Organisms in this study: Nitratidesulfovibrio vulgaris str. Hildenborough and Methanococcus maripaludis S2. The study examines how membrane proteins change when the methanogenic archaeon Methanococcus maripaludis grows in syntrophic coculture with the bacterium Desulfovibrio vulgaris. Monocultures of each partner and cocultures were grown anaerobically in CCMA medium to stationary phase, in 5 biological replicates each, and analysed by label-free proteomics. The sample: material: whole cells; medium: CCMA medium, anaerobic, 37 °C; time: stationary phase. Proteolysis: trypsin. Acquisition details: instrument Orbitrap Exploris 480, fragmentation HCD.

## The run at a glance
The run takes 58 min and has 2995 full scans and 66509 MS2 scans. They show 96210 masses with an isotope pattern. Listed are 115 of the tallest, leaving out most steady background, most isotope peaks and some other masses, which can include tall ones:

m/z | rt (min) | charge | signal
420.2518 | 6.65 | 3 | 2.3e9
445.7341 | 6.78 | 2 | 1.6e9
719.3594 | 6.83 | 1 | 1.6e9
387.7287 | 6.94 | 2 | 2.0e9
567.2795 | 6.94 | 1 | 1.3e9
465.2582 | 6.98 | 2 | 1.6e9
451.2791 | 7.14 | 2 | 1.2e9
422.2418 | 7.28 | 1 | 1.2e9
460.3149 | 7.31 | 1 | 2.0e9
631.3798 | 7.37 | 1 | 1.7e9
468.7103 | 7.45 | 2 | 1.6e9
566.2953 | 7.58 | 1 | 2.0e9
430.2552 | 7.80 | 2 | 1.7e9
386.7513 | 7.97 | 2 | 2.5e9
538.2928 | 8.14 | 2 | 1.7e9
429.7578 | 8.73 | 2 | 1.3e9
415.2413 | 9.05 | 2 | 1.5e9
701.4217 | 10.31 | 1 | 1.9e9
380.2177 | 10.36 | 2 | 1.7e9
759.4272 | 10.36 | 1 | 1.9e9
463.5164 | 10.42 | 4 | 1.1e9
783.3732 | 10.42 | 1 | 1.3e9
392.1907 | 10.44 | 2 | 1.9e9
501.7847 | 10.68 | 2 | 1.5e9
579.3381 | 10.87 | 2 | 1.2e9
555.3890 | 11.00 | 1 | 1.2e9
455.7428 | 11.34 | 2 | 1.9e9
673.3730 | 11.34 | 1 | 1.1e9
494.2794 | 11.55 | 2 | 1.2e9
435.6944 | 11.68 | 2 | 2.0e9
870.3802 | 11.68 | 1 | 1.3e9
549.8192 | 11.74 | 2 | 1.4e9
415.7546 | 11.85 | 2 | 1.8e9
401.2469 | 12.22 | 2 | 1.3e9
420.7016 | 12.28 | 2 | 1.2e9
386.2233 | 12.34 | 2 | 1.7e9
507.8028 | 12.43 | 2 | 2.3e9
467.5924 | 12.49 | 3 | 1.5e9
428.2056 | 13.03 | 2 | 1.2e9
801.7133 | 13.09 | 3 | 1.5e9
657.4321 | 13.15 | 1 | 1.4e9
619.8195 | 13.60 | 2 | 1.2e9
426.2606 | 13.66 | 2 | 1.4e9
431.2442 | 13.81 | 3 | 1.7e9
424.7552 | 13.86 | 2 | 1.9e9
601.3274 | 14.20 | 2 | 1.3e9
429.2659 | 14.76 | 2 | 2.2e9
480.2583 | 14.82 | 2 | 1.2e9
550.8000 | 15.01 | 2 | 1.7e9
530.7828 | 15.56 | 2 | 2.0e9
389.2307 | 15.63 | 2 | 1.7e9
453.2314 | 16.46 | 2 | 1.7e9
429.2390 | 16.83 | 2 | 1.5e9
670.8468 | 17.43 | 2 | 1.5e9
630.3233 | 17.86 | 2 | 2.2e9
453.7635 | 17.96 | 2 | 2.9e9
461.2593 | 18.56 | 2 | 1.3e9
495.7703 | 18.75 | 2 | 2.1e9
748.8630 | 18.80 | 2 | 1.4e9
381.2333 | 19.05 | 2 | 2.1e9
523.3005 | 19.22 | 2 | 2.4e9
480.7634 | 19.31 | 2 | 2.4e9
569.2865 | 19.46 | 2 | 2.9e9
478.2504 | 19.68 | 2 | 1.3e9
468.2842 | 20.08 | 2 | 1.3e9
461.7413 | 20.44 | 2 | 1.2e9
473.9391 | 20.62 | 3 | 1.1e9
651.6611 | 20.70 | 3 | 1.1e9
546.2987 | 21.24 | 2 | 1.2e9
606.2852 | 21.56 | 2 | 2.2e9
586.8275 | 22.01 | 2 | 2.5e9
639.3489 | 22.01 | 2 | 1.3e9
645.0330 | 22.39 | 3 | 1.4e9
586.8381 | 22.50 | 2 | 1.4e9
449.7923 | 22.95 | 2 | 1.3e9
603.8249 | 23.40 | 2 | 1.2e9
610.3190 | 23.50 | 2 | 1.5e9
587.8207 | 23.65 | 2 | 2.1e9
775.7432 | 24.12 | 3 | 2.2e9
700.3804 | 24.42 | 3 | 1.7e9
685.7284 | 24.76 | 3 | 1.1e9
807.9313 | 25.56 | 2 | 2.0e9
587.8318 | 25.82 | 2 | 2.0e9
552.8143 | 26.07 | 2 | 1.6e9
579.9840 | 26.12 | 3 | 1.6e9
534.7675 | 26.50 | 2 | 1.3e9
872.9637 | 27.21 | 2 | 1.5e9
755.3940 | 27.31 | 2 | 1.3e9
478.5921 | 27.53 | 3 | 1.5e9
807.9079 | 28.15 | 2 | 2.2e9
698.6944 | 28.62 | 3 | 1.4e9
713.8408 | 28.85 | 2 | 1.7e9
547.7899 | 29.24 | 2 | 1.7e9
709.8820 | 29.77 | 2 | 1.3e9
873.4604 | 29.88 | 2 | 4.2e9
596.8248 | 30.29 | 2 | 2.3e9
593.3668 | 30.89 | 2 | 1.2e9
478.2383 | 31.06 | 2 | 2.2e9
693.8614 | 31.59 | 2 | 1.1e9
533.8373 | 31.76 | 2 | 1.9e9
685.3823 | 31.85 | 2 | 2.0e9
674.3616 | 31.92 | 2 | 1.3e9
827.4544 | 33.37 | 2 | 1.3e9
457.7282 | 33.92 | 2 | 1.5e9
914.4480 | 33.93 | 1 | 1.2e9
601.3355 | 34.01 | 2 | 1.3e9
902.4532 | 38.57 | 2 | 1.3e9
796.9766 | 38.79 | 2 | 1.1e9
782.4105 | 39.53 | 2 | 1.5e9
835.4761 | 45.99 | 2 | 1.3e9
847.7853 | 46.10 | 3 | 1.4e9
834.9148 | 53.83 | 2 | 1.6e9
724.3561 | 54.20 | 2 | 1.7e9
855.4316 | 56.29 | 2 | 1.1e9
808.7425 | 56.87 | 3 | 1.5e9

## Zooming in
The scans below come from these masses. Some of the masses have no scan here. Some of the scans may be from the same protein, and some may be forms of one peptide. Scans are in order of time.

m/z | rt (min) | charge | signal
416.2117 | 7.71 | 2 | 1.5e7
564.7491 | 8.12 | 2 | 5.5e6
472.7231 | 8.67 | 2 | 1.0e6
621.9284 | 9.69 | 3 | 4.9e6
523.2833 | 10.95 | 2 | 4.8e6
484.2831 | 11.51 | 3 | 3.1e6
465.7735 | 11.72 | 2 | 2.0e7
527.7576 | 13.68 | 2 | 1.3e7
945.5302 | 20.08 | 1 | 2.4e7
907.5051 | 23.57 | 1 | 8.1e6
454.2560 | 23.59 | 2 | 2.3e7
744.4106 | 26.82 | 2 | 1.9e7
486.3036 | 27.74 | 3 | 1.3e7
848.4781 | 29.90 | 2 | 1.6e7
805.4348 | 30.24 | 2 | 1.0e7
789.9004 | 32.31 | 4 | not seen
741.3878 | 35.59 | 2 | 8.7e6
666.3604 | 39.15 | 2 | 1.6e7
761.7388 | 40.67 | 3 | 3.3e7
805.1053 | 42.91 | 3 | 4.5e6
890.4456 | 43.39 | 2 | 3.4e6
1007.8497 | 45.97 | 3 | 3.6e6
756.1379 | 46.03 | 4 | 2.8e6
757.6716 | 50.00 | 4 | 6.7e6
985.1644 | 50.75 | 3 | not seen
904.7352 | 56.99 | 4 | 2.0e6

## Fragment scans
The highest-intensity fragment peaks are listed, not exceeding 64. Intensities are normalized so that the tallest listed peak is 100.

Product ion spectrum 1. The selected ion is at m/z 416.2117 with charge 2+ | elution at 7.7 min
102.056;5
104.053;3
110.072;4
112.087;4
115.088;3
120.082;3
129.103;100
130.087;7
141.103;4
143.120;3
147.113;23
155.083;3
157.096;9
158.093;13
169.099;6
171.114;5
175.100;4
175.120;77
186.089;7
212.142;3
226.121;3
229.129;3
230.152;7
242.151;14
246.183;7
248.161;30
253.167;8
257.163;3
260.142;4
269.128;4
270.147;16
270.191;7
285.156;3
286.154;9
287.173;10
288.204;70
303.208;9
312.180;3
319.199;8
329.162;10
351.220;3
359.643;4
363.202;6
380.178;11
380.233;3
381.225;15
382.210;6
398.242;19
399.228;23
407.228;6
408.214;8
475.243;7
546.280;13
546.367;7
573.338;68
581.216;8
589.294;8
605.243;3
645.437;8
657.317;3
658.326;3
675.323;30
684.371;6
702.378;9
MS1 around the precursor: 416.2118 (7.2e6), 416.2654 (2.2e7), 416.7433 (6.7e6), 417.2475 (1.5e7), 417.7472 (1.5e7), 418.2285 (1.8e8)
Top hit: GVEAYHR (medium)
Source protein: Alcohol dehydrogenase, iron-containing (DVU_2545, Q728Q8, Nitratidesulfovibrio vulgaris), if the peptide is right
Labelled peaks:
129.103: a2
175.120: y1
675.323: y5
158.093: y1-NH3
546.280: y4
329.162: y5-H2O++
157.096: b2
475.243: y3
102.056: immonium E
112.087: immonium R-NH3
110.072: immonium H
657.317: y5-H2O
312.180: y2

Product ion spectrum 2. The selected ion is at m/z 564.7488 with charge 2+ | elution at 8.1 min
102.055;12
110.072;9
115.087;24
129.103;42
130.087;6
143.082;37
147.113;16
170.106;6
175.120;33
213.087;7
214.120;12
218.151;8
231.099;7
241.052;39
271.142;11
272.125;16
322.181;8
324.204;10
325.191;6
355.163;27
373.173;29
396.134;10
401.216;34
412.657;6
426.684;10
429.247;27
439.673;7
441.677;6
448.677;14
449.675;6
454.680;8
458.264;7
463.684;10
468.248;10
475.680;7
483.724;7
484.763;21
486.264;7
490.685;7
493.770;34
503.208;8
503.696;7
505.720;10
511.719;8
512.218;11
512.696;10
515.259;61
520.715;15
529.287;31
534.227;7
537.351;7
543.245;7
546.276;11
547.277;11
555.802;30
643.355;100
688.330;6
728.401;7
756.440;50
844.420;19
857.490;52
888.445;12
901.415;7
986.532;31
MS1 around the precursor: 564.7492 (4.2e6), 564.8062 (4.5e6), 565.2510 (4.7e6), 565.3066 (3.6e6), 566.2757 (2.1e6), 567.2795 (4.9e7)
Top hit: none found
Part of the spectrum fits: AAETIKNPER (2+, m/z 564.81): b2 143.082, y1 175.120, b3 272.125, b4 373.173, y3 401.216, y4 515.259, y5 643.355, y6 756.440, y7 857.490, y8 986.532

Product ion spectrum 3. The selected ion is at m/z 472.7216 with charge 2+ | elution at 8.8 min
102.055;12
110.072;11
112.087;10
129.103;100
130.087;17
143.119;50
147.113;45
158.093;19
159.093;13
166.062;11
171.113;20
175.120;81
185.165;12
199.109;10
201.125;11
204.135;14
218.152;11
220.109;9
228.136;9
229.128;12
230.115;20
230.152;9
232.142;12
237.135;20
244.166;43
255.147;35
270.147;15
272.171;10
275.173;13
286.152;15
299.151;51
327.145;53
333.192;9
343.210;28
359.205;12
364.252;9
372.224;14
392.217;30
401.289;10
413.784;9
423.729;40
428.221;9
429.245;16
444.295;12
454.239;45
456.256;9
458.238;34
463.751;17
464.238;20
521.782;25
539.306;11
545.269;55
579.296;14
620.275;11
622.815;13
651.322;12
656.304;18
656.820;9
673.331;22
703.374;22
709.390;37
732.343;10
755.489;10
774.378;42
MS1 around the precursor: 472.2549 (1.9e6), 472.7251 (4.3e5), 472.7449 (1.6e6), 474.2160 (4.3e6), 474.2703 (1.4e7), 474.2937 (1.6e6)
Top hit: unassigned

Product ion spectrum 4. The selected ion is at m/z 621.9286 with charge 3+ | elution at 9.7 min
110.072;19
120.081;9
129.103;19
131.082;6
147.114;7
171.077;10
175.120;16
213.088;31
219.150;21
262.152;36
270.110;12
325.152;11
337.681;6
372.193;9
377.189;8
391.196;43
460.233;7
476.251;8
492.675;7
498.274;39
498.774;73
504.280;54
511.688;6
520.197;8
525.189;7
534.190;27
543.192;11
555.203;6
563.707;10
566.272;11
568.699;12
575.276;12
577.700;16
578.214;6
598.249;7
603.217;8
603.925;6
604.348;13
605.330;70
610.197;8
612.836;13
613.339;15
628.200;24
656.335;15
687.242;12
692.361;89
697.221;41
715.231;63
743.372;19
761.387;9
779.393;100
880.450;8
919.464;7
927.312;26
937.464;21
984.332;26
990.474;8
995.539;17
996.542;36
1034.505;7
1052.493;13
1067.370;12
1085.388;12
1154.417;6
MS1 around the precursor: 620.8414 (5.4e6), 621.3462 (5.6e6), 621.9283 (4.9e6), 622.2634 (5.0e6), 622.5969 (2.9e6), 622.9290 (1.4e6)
Top hit: no confident match

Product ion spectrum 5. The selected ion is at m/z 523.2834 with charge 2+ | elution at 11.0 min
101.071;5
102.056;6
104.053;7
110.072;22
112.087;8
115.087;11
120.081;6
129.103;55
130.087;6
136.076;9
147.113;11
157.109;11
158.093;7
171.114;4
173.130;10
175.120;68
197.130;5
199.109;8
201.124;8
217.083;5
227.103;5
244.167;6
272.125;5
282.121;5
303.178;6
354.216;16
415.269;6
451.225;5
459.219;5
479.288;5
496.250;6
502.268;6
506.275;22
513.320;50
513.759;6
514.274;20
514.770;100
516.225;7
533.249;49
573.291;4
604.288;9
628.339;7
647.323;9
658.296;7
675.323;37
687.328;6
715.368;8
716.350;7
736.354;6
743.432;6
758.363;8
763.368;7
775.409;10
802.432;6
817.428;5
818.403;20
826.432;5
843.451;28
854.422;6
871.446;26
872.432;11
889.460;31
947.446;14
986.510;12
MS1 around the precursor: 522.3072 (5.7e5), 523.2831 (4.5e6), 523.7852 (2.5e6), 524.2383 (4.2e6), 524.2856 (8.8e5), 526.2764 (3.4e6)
Top hit: RNFDAAPVR (high)
Source protein: Alcohol dehydrogenase, iron-containing (DVU_2545, Q728Q8, Nitratidesulfovibrio vulgaris)
Labelled peaks:
514.770: precursor-NH3++
175.120: y1
513.320: y5
533.249: b4
675.323: b6
889.460: y8
843.451: a8
871.446: b8
514.274: precursor-H2O++
354.216: y3-NH3
872.432: y8-NH3
157.109: y1-H2O
775.409: y7
604.288: b5
112.087: immonium R-NH3
516.225: b4-NH3
628.339: y6
658.296: b6-NH3
158.093: y1-NH3
120.081: immonium F
854.422: b8-NH3
197.130: internal-PV

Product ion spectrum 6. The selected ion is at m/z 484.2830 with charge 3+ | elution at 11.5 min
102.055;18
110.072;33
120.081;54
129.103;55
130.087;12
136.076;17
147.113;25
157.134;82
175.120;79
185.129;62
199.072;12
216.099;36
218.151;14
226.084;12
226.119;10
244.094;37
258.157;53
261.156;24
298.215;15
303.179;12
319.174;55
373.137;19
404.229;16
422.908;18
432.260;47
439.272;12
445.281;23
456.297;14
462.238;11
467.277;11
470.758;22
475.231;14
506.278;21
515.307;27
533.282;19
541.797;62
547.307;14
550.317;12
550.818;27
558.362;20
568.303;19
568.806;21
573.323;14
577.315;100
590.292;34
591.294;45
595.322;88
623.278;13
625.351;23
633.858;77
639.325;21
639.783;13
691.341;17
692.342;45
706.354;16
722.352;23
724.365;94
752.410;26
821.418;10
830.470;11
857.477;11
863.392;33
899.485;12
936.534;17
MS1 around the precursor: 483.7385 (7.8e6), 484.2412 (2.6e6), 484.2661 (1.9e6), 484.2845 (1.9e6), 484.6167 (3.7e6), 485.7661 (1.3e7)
Top hit: ALLAAAPGRDPSRR (high)
Source protein: Glutathione import ATP-binding protein GsiA (Dvul_0110, A0A0H3A4B2, Nitratidesulfovibrio vulgaris)
Labelled peaks:
577.315: y11++
157.134: a2
175.120: y1
633.858: y12++
185.129: b2
541.797: y10++
258.157: y4++
515.307: y4
470.758: y8++
568.806: y11-NH3++
506.278: y9++
533.282: y10-NH3++
422.908: y12+++
936.534: b10
298.215: b3
226.119: internal-APG
Further peaks fit a co-eluting peptide: NEEYISGR (2+, m/z 484.23): b2 244.094, y3 319.174, b3 373.137, y4 432.260, y5 595.322, y6 724.365

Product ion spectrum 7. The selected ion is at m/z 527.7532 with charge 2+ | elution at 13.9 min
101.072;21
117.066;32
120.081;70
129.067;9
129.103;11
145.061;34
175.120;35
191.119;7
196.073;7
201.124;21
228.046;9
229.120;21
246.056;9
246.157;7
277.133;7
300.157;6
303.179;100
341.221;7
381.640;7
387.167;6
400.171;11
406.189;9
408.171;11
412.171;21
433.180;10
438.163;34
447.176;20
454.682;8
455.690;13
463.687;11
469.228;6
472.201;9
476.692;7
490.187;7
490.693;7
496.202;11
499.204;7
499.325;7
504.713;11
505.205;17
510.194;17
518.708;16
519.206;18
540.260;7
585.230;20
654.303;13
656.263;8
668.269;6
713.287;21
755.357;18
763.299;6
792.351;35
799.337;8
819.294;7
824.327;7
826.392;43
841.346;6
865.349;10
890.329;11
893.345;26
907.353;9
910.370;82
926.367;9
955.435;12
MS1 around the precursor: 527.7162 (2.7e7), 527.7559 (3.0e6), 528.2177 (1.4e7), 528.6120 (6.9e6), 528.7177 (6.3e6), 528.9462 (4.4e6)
Top hit: VEATNAYMR (high)
Source protein: Membrane protein, putaive (DVU_2470, Q728Y2, Nitratidesulfovibrio vulgaris)
Labelled peaks:
826.392: y7
175.120: y1
229.120: b2
201.124: a2
755.357: y6
654.303: y5
955.435: y8
540.260: y4
469.228: y3
300.157: b3

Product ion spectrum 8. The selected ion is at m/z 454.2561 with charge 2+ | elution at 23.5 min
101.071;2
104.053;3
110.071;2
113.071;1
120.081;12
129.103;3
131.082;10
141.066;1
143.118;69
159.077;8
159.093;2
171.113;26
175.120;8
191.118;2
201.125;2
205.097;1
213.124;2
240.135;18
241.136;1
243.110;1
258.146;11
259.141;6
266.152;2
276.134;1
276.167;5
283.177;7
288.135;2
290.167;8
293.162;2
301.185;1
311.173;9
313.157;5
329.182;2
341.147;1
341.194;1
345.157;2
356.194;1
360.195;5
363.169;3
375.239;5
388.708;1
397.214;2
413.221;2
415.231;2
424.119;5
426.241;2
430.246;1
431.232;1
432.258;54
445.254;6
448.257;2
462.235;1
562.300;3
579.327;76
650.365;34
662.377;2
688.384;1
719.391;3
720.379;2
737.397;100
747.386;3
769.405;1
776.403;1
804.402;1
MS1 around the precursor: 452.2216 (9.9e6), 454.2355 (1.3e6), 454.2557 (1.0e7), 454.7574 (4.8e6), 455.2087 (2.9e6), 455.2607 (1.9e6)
Top hit: GLSAFGVTR (high)
Source protein: Alcohol dehydrogenase, iron-containing (DVU_2545, Q728Q8, Nitratidesulfovibrio vulgaris)
Labelled peaks:
737.397: y7
579.327: y5
143.118: a2
432.258: y4
650.365: y6
171.113: b2
240.135: b3-H2O
120.081: immonium F
258.146: b3
131.082: internal-SA-CO
311.173: b4-H2O
175.120: y1
290.167: y5++
159.077: internal-SA
445.254: precursor-H2O++
259.141: y2-NH3
276.167: y2
360.195: y7-H2O++
375.239: y3
719.391: y7-H2O
363.169: internal-SAFG
562.300: y5-NH3
415.231: y4-NH3
329.182: b4
201.125: internal-LS
205.097: internal-FG
241.136: b3-H2O isotope
276.134: internal-AFG
141.066: internal-SA-H2O

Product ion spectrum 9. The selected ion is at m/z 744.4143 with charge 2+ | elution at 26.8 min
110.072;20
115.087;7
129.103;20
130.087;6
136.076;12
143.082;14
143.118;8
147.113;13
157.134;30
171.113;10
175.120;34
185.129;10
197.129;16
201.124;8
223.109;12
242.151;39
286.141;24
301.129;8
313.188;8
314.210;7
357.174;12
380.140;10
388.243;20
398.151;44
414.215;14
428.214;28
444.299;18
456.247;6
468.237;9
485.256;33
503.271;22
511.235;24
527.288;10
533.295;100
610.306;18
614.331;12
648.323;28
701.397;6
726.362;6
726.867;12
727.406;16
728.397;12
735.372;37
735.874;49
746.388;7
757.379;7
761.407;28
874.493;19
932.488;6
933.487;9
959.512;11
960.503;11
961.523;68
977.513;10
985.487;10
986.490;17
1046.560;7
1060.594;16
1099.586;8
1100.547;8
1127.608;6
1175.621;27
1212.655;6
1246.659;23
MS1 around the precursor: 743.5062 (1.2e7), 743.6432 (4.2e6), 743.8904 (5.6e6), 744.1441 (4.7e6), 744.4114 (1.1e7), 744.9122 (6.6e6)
Top hit: AAVADVSLIDPSTTK (fairly high)
Source protein: Alcohol dehydrogenase, iron-containing (DVU_2545, Q728Q8, Nitratidesulfovibrio vulgaris)
Labelled peaks:
533.295: y5
961.523: y9
242.151: b3
648.323: y6
428.214: b5
761.407: y7
1175.621: y11
286.141: internal-VAD
1246.659: y12
129.103: y1-H2O
874.493: y8
1060.594: y10
727.406: b8
143.082: b2
147.113: y1
171.113: internal-AV
527.288: b6
143.118: internal-AV-CO
313.188: b4
201.124: internal-SL
115.087: a2
314.210: internal-SLI
130.087: y1-NH3

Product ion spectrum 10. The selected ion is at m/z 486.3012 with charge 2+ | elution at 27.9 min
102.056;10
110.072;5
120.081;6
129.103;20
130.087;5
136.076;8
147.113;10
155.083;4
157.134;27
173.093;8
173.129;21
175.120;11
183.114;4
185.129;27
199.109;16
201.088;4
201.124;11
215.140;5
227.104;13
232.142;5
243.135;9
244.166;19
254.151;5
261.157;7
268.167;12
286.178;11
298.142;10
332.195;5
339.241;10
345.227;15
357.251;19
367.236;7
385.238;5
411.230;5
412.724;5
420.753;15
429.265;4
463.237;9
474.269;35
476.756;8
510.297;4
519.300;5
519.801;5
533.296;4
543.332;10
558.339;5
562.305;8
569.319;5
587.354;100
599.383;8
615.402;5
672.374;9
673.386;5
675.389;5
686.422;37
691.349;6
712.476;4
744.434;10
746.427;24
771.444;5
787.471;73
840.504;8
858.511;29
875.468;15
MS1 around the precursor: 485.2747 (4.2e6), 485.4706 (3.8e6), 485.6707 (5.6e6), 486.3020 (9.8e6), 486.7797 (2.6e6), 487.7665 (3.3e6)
Top hit: LATVLELGR (high)
Source protein: Hydrolase, alpha/beta fold family (DVU_0642, Q72ED6, Nitratidesulfovibrio vulgaris)
Labelled peaks:
587.354: y5
787.471: y7
686.422: y6
474.269: y4
858.511: y8
185.129: b2
157.134: a2
173.129: internal-TV-CO
345.227: y3
420.753: y8-H2O++
268.167: b3-H2O
201.124: internal-TV
175.120: y1
286.178: b3
102.056: immonium E
243.135: internal-LE
173.093: internal-AT
840.504: y8-H2O
367.236: b4-H2O
215.140: internal-LE-CO
232.142: y2
155.083: internal-AT-H2O
183.114: internal-TV-H2O

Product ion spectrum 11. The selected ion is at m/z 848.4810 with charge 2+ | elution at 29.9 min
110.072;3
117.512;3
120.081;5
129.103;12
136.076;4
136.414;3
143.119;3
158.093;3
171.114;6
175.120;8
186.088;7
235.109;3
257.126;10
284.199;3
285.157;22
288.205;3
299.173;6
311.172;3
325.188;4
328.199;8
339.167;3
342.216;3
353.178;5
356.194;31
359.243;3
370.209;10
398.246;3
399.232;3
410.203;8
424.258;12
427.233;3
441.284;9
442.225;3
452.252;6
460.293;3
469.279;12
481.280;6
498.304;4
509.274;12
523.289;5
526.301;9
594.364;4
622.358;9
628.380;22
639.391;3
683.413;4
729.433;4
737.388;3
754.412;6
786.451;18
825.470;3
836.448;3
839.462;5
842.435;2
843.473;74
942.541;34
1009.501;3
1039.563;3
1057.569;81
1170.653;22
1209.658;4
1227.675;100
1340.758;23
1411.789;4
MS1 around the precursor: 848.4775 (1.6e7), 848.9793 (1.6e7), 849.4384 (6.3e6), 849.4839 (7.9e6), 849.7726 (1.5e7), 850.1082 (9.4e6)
Top hit: VANALGIDVGGTPATAIR (high)
Source protein: Alcohol dehydrogenase, iron-containing (DVU_2545, Q728Q8, Nitratidesulfovibrio vulgaris)
Labelled peaks:
1227.675: y13
1057.569: y11
843.473: y9
942.541: y10
356.194: b4
1340.758: y14
628.380: y6
1170.653: y12
285.157: b3
786.451: y8
509.274: b6-NH3
469.279: b5
257.126: internal-ANA
370.209: internal-ANAL
441.284: a5
526.301: b6
622.358: b7-NH3
328.199: a4
175.120: y1
186.088: internal-AN
171.114: b2
754.412: b8
452.252: b5-NH3
299.173: internal-NAL
729.433: y7
1411.789: y15
1209.658: y13-H2O
498.304: a6
158.093: y1-NH3
342.216: y3-NH3
639.391: b7
284.199: internal-LGI
143.119: a2
737.388: b8-NH3
339.167: b4-NH3
359.243: y3
1039.563: y11-H2O
288.205: y2
836.448: b9-NH3
460.293: y4

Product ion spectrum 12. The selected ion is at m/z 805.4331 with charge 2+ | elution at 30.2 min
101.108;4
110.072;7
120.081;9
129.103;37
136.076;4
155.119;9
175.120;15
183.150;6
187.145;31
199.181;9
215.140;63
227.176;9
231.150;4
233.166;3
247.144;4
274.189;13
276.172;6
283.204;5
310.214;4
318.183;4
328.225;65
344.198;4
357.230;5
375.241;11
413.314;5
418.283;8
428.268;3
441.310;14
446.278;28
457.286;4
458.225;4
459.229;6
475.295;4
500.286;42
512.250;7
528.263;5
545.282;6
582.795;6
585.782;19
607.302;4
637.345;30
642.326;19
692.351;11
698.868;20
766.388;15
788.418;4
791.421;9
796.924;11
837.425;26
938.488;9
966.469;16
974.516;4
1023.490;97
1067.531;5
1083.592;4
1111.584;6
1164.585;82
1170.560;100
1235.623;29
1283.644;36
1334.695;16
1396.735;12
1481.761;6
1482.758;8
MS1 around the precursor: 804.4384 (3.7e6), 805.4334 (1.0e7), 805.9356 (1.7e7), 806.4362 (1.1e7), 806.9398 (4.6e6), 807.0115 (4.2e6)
Top hit: KFVAPEFVFGNGAAR (high)
Source protein: Alcohol dehydrogenase, iron-containing (DVU_2545, Q728Q8, Nitratidesulfovibrio vulgaris)
Labelled peaks:
1164.585: y11
1235.623: y12
446.278: b4
1334.695: y13
175.120: y1
692.351: y7
796.924: precursor-NH3++
375.241: b3
938.488: y9
120.081: immonium F
791.421: y8
1482.758: y14 isotope
418.283: a4
582.795: y11++
276.172: b2
1481.761: y14
545.282: y6
1067.531: y10
357.230: b3-H2O
318.183: internal-FVA
101.108: a1
428.268: b4-H2O

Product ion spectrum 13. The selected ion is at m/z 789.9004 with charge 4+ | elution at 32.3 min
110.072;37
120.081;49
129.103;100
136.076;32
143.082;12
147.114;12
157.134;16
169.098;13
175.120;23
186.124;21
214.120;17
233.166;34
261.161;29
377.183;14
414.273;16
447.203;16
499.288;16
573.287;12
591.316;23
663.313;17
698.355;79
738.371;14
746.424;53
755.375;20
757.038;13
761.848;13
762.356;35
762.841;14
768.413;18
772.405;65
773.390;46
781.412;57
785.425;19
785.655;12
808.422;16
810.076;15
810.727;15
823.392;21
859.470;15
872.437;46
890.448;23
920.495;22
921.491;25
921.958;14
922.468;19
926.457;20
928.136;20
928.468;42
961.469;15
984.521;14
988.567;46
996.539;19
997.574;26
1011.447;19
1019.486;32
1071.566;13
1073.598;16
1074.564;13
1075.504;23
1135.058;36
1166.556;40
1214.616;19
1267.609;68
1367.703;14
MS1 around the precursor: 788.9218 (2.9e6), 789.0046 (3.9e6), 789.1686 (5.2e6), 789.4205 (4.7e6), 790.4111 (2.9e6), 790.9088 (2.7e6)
Top hit: none found

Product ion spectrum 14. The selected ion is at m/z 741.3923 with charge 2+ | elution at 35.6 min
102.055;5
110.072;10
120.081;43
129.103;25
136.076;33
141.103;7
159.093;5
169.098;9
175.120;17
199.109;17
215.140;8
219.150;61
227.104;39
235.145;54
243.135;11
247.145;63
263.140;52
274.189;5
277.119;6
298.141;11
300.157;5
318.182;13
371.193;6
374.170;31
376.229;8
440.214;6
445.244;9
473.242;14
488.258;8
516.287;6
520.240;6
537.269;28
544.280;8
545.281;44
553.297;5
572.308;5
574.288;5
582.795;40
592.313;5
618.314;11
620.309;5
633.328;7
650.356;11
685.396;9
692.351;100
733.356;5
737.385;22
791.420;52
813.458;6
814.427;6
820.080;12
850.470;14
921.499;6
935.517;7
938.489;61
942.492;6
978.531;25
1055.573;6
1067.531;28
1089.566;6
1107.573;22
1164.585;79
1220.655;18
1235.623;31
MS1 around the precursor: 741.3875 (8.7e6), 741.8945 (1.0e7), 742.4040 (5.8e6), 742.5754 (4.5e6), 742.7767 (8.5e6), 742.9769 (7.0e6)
Against scan 12, this peptide measures about 128.08 Da lighter. Shared peaks include that scan's y6, y7, y8, y9, y10, y11, y11++ and y12.
Top hit: FVAPEFVFGNGAAR (fairly high)
Source protein: Alcohol dehydrogenase, iron-containing (DVU_2545, Q728Q8, Nitratidesulfovibrio vulgaris)
Labelled peaks:
692.351: y7
1164.585: y11
247.145: b2
219.150: a2
938.489: y9
791.420: y8
545.281: y6
120.081: immonium F
582.795: y11++
227.104: internal-PE
1235.623: y12
374.170: internal-PEF
1067.531: y10
199.109: internal-PE-CO
175.120: y1
473.242: internal-PEFV
318.182: b3
618.314: y12++
298.141: internal-APE
169.098: internal-AP
544.280: b5
488.258: y5
141.103: internal-AP-CO
516.287: a5
277.119: internal-EF
574.288: y11-NH3++
102.055: immonium E
620.309: internal-PEFVF
Further peaks fit a co-eluting peptide: YVIEGALSIKDQF (2+, m/z 741.90): b2 263.140, y4 537.269, b6 633.328, y5 650.356, y6 737.385, y7 850.470, y9 978.531, y10 1107.573, y11 1220.655

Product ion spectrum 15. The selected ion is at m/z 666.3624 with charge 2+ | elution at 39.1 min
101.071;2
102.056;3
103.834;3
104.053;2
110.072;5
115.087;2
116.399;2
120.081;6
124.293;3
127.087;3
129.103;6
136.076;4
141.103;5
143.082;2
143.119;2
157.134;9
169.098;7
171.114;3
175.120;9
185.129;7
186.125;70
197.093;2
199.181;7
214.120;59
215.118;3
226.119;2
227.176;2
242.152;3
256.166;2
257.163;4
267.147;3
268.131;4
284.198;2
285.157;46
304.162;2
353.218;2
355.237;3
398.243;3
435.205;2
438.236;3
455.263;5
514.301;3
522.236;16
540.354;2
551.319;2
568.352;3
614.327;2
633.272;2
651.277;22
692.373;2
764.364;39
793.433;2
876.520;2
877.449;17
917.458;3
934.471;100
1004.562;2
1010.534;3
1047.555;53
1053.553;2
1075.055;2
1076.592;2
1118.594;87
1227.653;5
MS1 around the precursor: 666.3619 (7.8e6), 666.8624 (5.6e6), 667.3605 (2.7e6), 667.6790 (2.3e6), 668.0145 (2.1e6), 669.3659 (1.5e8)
Top hit: NVALGLLESMER (fairly high)
Source protein: Hydrolase, alpha/beta fold family (DVU_0642, Q72ED6, Nitratidesulfovibrio vulgaris)
Labelled peaks:
934.471: y8
1118.594: y10
186.125: a2
214.120: b2
1047.555: y9
285.157: b3
764.364: y6
651.277: y5
877.449: y7
522.236: y4
157.134: internal-AL-CO
175.120: y1
199.181: internal-LL-CO
185.129: internal-AL
455.263: b5
257.163: a3
268.131: b3-NH3
242.152: internal-ALG
102.056: immonium E
267.147: b3-H2O
355.237: internal-ALGL
398.243: b4
438.236: b5-NH3
1010.534: b10-H2O
568.352: b6
171.114: internal-VA
551.319: b6-NH3
284.198: internal-VAL
540.354: a6
435.205: y3
143.119: internal-VA-CO
304.162: y2
633.272: y5-H2O
227.176: internal-LL
197.093: b2-NH3
104.053: immonium M

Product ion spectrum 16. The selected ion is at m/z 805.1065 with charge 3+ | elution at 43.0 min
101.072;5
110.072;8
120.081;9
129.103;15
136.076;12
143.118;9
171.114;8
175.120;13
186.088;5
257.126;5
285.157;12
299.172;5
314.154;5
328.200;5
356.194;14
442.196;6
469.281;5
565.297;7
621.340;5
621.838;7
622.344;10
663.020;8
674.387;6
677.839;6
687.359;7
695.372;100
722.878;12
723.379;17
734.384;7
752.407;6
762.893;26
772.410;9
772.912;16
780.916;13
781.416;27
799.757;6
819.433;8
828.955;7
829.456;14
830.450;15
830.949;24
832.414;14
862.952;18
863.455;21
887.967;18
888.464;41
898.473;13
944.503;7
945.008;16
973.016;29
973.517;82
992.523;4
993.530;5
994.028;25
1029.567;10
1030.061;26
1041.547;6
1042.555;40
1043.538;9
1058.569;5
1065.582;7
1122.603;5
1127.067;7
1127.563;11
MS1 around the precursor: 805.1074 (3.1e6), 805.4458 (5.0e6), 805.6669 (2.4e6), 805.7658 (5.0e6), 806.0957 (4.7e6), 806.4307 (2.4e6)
Compared with scan 11, the neutral mass is about 717.35 Da heavier. Recurring here: that scan's b2, b3, b4, b5 and y1.
Top hit: VANALGIDVGGTPATAIRDALFDR (fairly high)
Source protein: Alcohol dehydrogenase, iron-containing (DVU_2545, Q728Q8, Nitratidesulfovibrio vulgaris)
Labelled peaks:
973.016: y19++
830.949: y16++ isotope
887.967: y17++
830.450: y16++
356.194: b4
780.916: y15++
175.120: y1
285.157: b3
1029.567: y20++
143.118: a2
772.410: y15-NH3++
120.081: immonium F
171.114: b2
944.503: y18++
752.407: y14++
621.340: y5
257.126: internal-ANA
469.281: b5
299.172: internal-NAL
328.200: a4

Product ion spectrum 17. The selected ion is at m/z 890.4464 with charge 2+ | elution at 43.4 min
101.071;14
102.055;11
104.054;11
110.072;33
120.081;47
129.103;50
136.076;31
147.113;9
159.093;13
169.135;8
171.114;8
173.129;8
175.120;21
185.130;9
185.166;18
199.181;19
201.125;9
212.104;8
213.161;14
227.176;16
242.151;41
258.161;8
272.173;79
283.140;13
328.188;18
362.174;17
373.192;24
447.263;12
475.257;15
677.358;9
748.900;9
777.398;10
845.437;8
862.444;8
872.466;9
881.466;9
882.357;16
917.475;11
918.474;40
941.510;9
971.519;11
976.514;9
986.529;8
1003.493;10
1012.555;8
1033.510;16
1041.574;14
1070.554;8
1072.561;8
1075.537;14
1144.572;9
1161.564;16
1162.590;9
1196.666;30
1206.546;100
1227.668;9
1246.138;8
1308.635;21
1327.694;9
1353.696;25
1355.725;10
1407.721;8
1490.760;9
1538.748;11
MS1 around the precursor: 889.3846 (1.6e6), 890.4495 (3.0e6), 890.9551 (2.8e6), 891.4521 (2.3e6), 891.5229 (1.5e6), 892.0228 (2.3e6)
Top hit: LQMVFQDPFSSLDPR (high)
Source protein: Glutathione import ATP-binding protein GsiA (Dvul_0110, A0A0H3A4B2, Nitratidesulfovibrio vulgaris)
Labelled peaks:
272.173: y2
120.081: immonium F
242.151: b2
918.474: y8
373.192: b3
1308.635: y11
175.120: y1
1161.564: y10
1033.510: y9
101.071: immonium Q
1538.748: y13
104.054: immonium M
1407.721: y12

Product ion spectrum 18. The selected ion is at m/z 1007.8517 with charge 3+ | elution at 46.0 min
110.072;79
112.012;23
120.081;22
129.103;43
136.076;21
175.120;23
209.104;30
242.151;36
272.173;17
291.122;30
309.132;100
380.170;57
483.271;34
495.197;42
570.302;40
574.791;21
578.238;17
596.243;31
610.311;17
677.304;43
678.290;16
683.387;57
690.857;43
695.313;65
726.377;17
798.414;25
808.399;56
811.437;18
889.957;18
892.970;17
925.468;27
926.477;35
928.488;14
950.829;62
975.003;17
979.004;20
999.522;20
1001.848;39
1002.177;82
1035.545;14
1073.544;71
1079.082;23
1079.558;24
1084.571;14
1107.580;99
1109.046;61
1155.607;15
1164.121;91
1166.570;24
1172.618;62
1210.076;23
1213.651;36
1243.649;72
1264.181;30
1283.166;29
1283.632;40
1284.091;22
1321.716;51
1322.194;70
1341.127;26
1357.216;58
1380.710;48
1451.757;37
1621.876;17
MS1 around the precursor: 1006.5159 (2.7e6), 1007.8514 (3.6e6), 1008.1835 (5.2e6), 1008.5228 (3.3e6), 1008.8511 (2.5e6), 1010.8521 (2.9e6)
Top hit: NGHADTVIGSLTAYGIAHAVFQDISPNPR (high)
Source protein: Alcohol dehydrogenase, iron-containing (DVU_2545, Q728Q8, Nitratidesulfovibrio vulgaris)
Labelled peaks:
309.132: b3
1107.580: y21++
1164.121: y22++
1002.177: precursor-NH3+++
110.072: immonium H
1243.649: y11
1073.544: y9
695.313: b7
950.829: y27+++
1172.618: y10
1357.216: y26++
683.387: y6
380.170: b4
808.399: b8
1380.710: y12
677.304: b7-H2O
690.857: y12++
495.197: b5
570.302: y5
1001.848: precursor-H2O+++
1451.757: y13
1213.651: y23++
242.151: internal-GIA
926.477: y8
483.271: y4
596.243: b6
209.104: internal-HA
291.122: b3-H2O
1264.181: y24++
925.468: b19++
798.414: y7
175.120: y1
120.081: immonium F
136.076: immonium Y
574.791: b12-H2O++
979.004: y18++
889.957: b18++
811.437: y15++
892.970: y16++
610.311: b13-H2O++
975.003: b20++
726.377: y13++
578.238: b6-H2O
272.173: y2
678.290: b7-NH3
1155.607: y22-NH3++
1035.545: y19++
928.488: y17++

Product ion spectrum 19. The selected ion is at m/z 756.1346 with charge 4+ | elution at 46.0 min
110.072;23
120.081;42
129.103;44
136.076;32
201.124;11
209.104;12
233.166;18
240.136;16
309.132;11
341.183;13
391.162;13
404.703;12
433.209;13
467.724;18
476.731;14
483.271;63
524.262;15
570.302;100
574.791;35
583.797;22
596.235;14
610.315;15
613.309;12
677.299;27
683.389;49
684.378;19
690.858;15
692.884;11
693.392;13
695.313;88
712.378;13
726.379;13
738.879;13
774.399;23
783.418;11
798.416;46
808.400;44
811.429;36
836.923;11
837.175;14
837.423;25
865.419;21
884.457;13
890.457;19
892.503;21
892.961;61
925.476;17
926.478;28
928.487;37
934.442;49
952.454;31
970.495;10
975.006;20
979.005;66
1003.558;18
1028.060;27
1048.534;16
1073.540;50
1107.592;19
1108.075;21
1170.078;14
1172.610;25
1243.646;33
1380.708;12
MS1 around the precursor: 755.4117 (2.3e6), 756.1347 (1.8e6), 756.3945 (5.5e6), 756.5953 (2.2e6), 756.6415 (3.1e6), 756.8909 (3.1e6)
Same neutral mass as scan 18, at another charge and at about the same time. Shared peaks include that scan's y11, y12, y12++, y13++, y15++, y16++, y17++ and y18++.
Top hit: NGHADTVIGSLTAYGIAHAVFQDISPNPR (fairly high)
Source protein: Alcohol dehydrogenase, iron-containing (DVU_2545, Q728Q8, Nitratidesulfovibrio vulgaris)
Labelled peaks:
570.302: y5
695.313: b7
979.005: y18++
483.271: y4
892.961: y16++
1073.540: y9
683.389: y6
934.442: b10-H2O
798.416: y7
808.400: b8
120.081: immonium F
928.487: y17++
811.429: y15++
574.791: b12-H2O++
1243.646: y11
136.076: immonium Y
952.454: b10
926.478: y8
677.299: b7-H2O
837.423: a9
1172.610: y10
774.399: y14-NH3++
110.072: immonium H
583.797: b12++
865.419: b9
975.006: b20++
467.724: b10-H2O++
925.476: b19++
1048.534: b21++
524.262: b11-H2O++
690.858: y12++
610.315: b13-H2O++
476.731: b10++
1170.078: b23++
726.379: y13++
433.209: b9++
884.457: y16-NH3++
391.162: internal-FQD
1380.708: y12
404.703: b8++
209.104: internal-HA
309.132: b3
201.124: internal-TV
970.495: y18-NH3++

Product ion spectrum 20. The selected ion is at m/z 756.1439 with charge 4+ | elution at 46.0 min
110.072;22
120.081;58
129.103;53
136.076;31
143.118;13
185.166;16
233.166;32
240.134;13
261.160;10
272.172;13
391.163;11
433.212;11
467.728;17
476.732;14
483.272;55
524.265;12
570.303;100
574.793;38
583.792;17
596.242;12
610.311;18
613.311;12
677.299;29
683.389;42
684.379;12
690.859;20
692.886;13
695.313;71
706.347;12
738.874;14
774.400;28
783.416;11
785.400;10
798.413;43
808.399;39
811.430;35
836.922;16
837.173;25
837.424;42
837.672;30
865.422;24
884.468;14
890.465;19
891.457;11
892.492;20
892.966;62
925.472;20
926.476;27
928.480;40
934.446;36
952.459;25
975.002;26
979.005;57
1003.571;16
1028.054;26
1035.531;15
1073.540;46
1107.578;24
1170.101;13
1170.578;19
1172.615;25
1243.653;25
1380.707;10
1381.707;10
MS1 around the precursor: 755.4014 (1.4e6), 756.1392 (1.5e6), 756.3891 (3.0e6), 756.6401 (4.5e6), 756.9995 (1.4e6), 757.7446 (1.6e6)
The same neutral mass as scan 18, at another charge and at about the same time. Recurring here: that scan's y12, y12++, y15++, y16++, y17++, y18++, y19++ and y21++.
Top hit: NGHADTVIGSLTAYGIAHAVFQDISPNPR (high)
Source protein: Alcohol dehydrogenase, iron-containing (DVU_2545, Q728Q8, Nitratidesulfovibrio vulgaris)
Labelled peaks:
570.303: y5
695.313: b7
892.966: y16++
120.081: immonium F
979.005: y18++
483.272: y4
1073.540: y9
798.413: y7
683.389: y6
837.424: a9
928.480: y17++
808.399: b8
574.793: b12-H2O++
934.446: b10-H2O
811.430: y15++
136.076: immonium Y
677.299: b7-H2O
774.400: y14-NH3++
926.476: y8
975.002: b20++
952.459: b10
1243.653: y11
1172.615: y10
1107.578: y21++
865.422: b9
110.072: immonium H
690.859: y12++
925.472: b19++
610.311: b13-H2O++
467.728: b10-H2O++
583.792: b12++
1035.531: y19++
476.732: b10++
272.172: y2
524.265: b11-H2O++
596.242: b6
391.163: internal-FQD
433.212: b9++
1381.707: y12 isotope
1380.707: y12

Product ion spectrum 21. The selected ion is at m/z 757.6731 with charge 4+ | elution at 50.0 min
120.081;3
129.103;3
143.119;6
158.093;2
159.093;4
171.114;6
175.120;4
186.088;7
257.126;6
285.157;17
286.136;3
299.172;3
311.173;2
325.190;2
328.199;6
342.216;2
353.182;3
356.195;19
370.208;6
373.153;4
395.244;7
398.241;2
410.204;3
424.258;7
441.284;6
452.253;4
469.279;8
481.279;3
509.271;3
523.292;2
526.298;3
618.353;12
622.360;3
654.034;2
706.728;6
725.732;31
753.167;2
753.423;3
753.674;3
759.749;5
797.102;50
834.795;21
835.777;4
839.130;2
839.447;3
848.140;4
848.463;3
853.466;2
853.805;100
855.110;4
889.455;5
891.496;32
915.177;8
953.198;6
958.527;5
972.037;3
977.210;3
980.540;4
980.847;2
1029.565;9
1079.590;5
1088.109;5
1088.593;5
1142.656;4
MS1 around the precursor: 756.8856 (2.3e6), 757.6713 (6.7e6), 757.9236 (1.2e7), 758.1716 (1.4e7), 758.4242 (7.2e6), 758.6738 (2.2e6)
Compared with scan 16, the neutral mass is about 614.37 Da heavier. The peaks in common include scan 16's b2, b3, b4, b5 and y1. Shifted by that mass, divided by the ion's charge: scan 16's y15++ to 1088.109 (y20++ here).
Top hit: VANALGIDVGGTPATAIRDALFDRLMTLR (fairly high)
Source protein: Alcohol dehydrogenase, iron-containing (DVU_2545, Q728Q8, Nitratidesulfovibrio vulgaris)
Labelled peaks:
853.805: y24+++
797.102: y22+++
891.496: y25+++
725.732: y20+++
834.795: y23+++
356.195: b4
285.157: b3
618.353: y10++
469.279: b5
915.177: y26+++
395.244: y6++
186.088: internal-AN
370.208: internal-ANAL
706.728: y19+++
171.114: b2
953.198: y27+++
257.126: internal-ANA
328.199: a4
441.284: a5
143.119: a2
1088.109: y20++
1079.590: y20-NH3++
452.253: b5-NH3
175.120: y1
980.540: y17++
753.423: precursor-NH3++++
299.172: internal-NAL
526.298: b6
509.271: b6-NH3
622.360: b7-NH3
972.037: y17-NH3++
120.081: immonium F
753.674: precursor-NH3++++ isotope
158.093: y1-NH3
654.034: y17+++
753.167: precursor-H2O++++

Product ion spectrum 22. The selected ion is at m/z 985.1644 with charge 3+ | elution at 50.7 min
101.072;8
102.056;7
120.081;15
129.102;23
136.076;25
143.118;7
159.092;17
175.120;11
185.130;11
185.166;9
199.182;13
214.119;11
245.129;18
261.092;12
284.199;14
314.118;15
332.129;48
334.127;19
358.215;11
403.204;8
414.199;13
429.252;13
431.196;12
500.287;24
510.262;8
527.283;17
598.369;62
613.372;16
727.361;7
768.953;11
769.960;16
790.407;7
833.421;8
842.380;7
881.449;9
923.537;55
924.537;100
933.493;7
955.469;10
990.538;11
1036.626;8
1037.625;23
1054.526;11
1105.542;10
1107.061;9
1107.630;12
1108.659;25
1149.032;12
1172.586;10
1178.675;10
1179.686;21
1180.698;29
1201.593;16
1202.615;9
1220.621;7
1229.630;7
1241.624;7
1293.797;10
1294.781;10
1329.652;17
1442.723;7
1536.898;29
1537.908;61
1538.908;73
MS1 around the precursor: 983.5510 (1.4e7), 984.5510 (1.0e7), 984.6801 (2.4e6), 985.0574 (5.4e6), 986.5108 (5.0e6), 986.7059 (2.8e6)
Top hit: unassigned

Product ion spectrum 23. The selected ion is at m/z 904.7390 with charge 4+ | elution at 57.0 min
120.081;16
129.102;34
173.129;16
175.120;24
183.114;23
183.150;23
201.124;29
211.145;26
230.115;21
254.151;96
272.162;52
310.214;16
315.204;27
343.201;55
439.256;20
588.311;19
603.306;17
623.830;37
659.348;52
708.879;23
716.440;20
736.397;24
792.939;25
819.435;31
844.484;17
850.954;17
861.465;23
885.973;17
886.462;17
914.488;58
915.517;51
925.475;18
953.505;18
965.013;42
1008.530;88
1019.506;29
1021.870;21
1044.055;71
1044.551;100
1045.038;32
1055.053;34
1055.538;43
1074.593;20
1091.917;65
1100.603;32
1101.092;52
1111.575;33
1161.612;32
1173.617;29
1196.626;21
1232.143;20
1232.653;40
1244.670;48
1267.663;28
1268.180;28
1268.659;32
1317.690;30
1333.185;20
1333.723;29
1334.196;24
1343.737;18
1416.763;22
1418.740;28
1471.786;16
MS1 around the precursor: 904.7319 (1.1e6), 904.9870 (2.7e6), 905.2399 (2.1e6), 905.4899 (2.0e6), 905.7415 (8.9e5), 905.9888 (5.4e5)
Top hit: unknown

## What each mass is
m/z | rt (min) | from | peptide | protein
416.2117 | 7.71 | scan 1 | GVEAYHR (uncertain) | Alcohol dehydrogenase, iron-containing (Q728Q8), if the peptide is right
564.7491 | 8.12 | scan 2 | unknown | -
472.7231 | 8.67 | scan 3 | unknown | -
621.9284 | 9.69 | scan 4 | unknown | -
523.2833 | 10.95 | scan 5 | RNFDAAPVR | Alcohol dehydrogenase, iron-containing (Q728Q8)
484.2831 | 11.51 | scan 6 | ALLAAAPGRDPSRR | Glutathione import ATP-binding protein GsiA (A0A0H3A4B2)
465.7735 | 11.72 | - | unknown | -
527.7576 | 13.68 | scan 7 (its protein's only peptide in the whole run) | VEATNAYMR | Membrane protein, putaive (Q728Y2) (rests on one peptide)
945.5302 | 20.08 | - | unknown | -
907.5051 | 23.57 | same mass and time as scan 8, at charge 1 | GLSAFGVTR | Alcohol dehydrogenase, iron-containing (Q728Q8)
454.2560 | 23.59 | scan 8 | GLSAFGVTR | Alcohol dehydrogenase, iron-containing (Q728Q8)
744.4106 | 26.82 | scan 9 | AAVADVSLIDPSTTK | Alcohol dehydrogenase, iron-containing (Q728Q8)
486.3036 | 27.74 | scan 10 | LATVLELGR | Hydrolase, alpha/beta fold family (Q72ED6)
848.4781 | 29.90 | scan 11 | VANALGIDVGGTPATAIR | Alcohol dehydrogenase, iron-containing (Q728Q8)
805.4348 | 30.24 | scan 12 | KFVAPEFVFGNGAAR | Alcohol dehydrogenase, iron-containing (Q728Q8)
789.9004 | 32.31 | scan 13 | unknown | -
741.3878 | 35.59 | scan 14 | FVAPEFVFGNGAAR | Alcohol dehydrogenase, iron-containing (Q728Q8)
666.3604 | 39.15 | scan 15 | NVALGLLESMER | Hydrolase, alpha/beta fold family (Q72ED6)
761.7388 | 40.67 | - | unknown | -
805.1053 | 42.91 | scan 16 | VANALGIDVGGTPATAIRDALFDR | Alcohol dehydrogenase, iron-containing (Q728Q8)
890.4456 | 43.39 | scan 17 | LQMVFQDPFSSLDPR | Glutathione import ATP-binding protein GsiA (A0A0H3A4B2)
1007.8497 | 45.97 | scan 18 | NGHADTVIGSLTAYGIAHAVFQDISPNPR | Alcohol dehydrogenase, iron-containing (Q728Q8)
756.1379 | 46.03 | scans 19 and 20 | NGHADTVIGSLTAYGIAHAVFQDISPNPR | Alcohol dehydrogenase, iron-containing (Q728Q8)
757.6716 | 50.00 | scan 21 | VANALGIDVGGTPATAIRDALFDRLMTLR | Alcohol dehydrogenase, iron-containing (Q728Q8)
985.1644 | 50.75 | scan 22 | unknown | -
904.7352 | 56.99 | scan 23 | unknown | -

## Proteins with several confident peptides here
- Scans 5, 8, 9, 11, 12, 14, 16, 18, 19, 20 and 21: 9 peptides of Alcohol dehydrogenase, iron-containing (DVU_2545, Q728Q8, Nitratidesulfovibrio vulgaris). These scans cover residues 9-23, 48-76, 170-184, 294-302, 306-334 and 342-350 of its 386 residues. Scan 1 may belong here too.
- Scans 6 and 17: 2 peptides of Glutathione import ATP-binding protein GsiA (Dvul_0110, A0A0H3A4B2, Nitratidesulfovibrio vulgaris). These scans cover residues 94-108 and 253-266 of its 328 residues.
- Scans 10 and 15: 2 peptides of Hydrolase, alpha/beta fold family (DVU_0642, Q72ED6, Nitratidesulfovibrio vulgaris). These scans cover residues 130-141 and 185-193 of its 270 residues.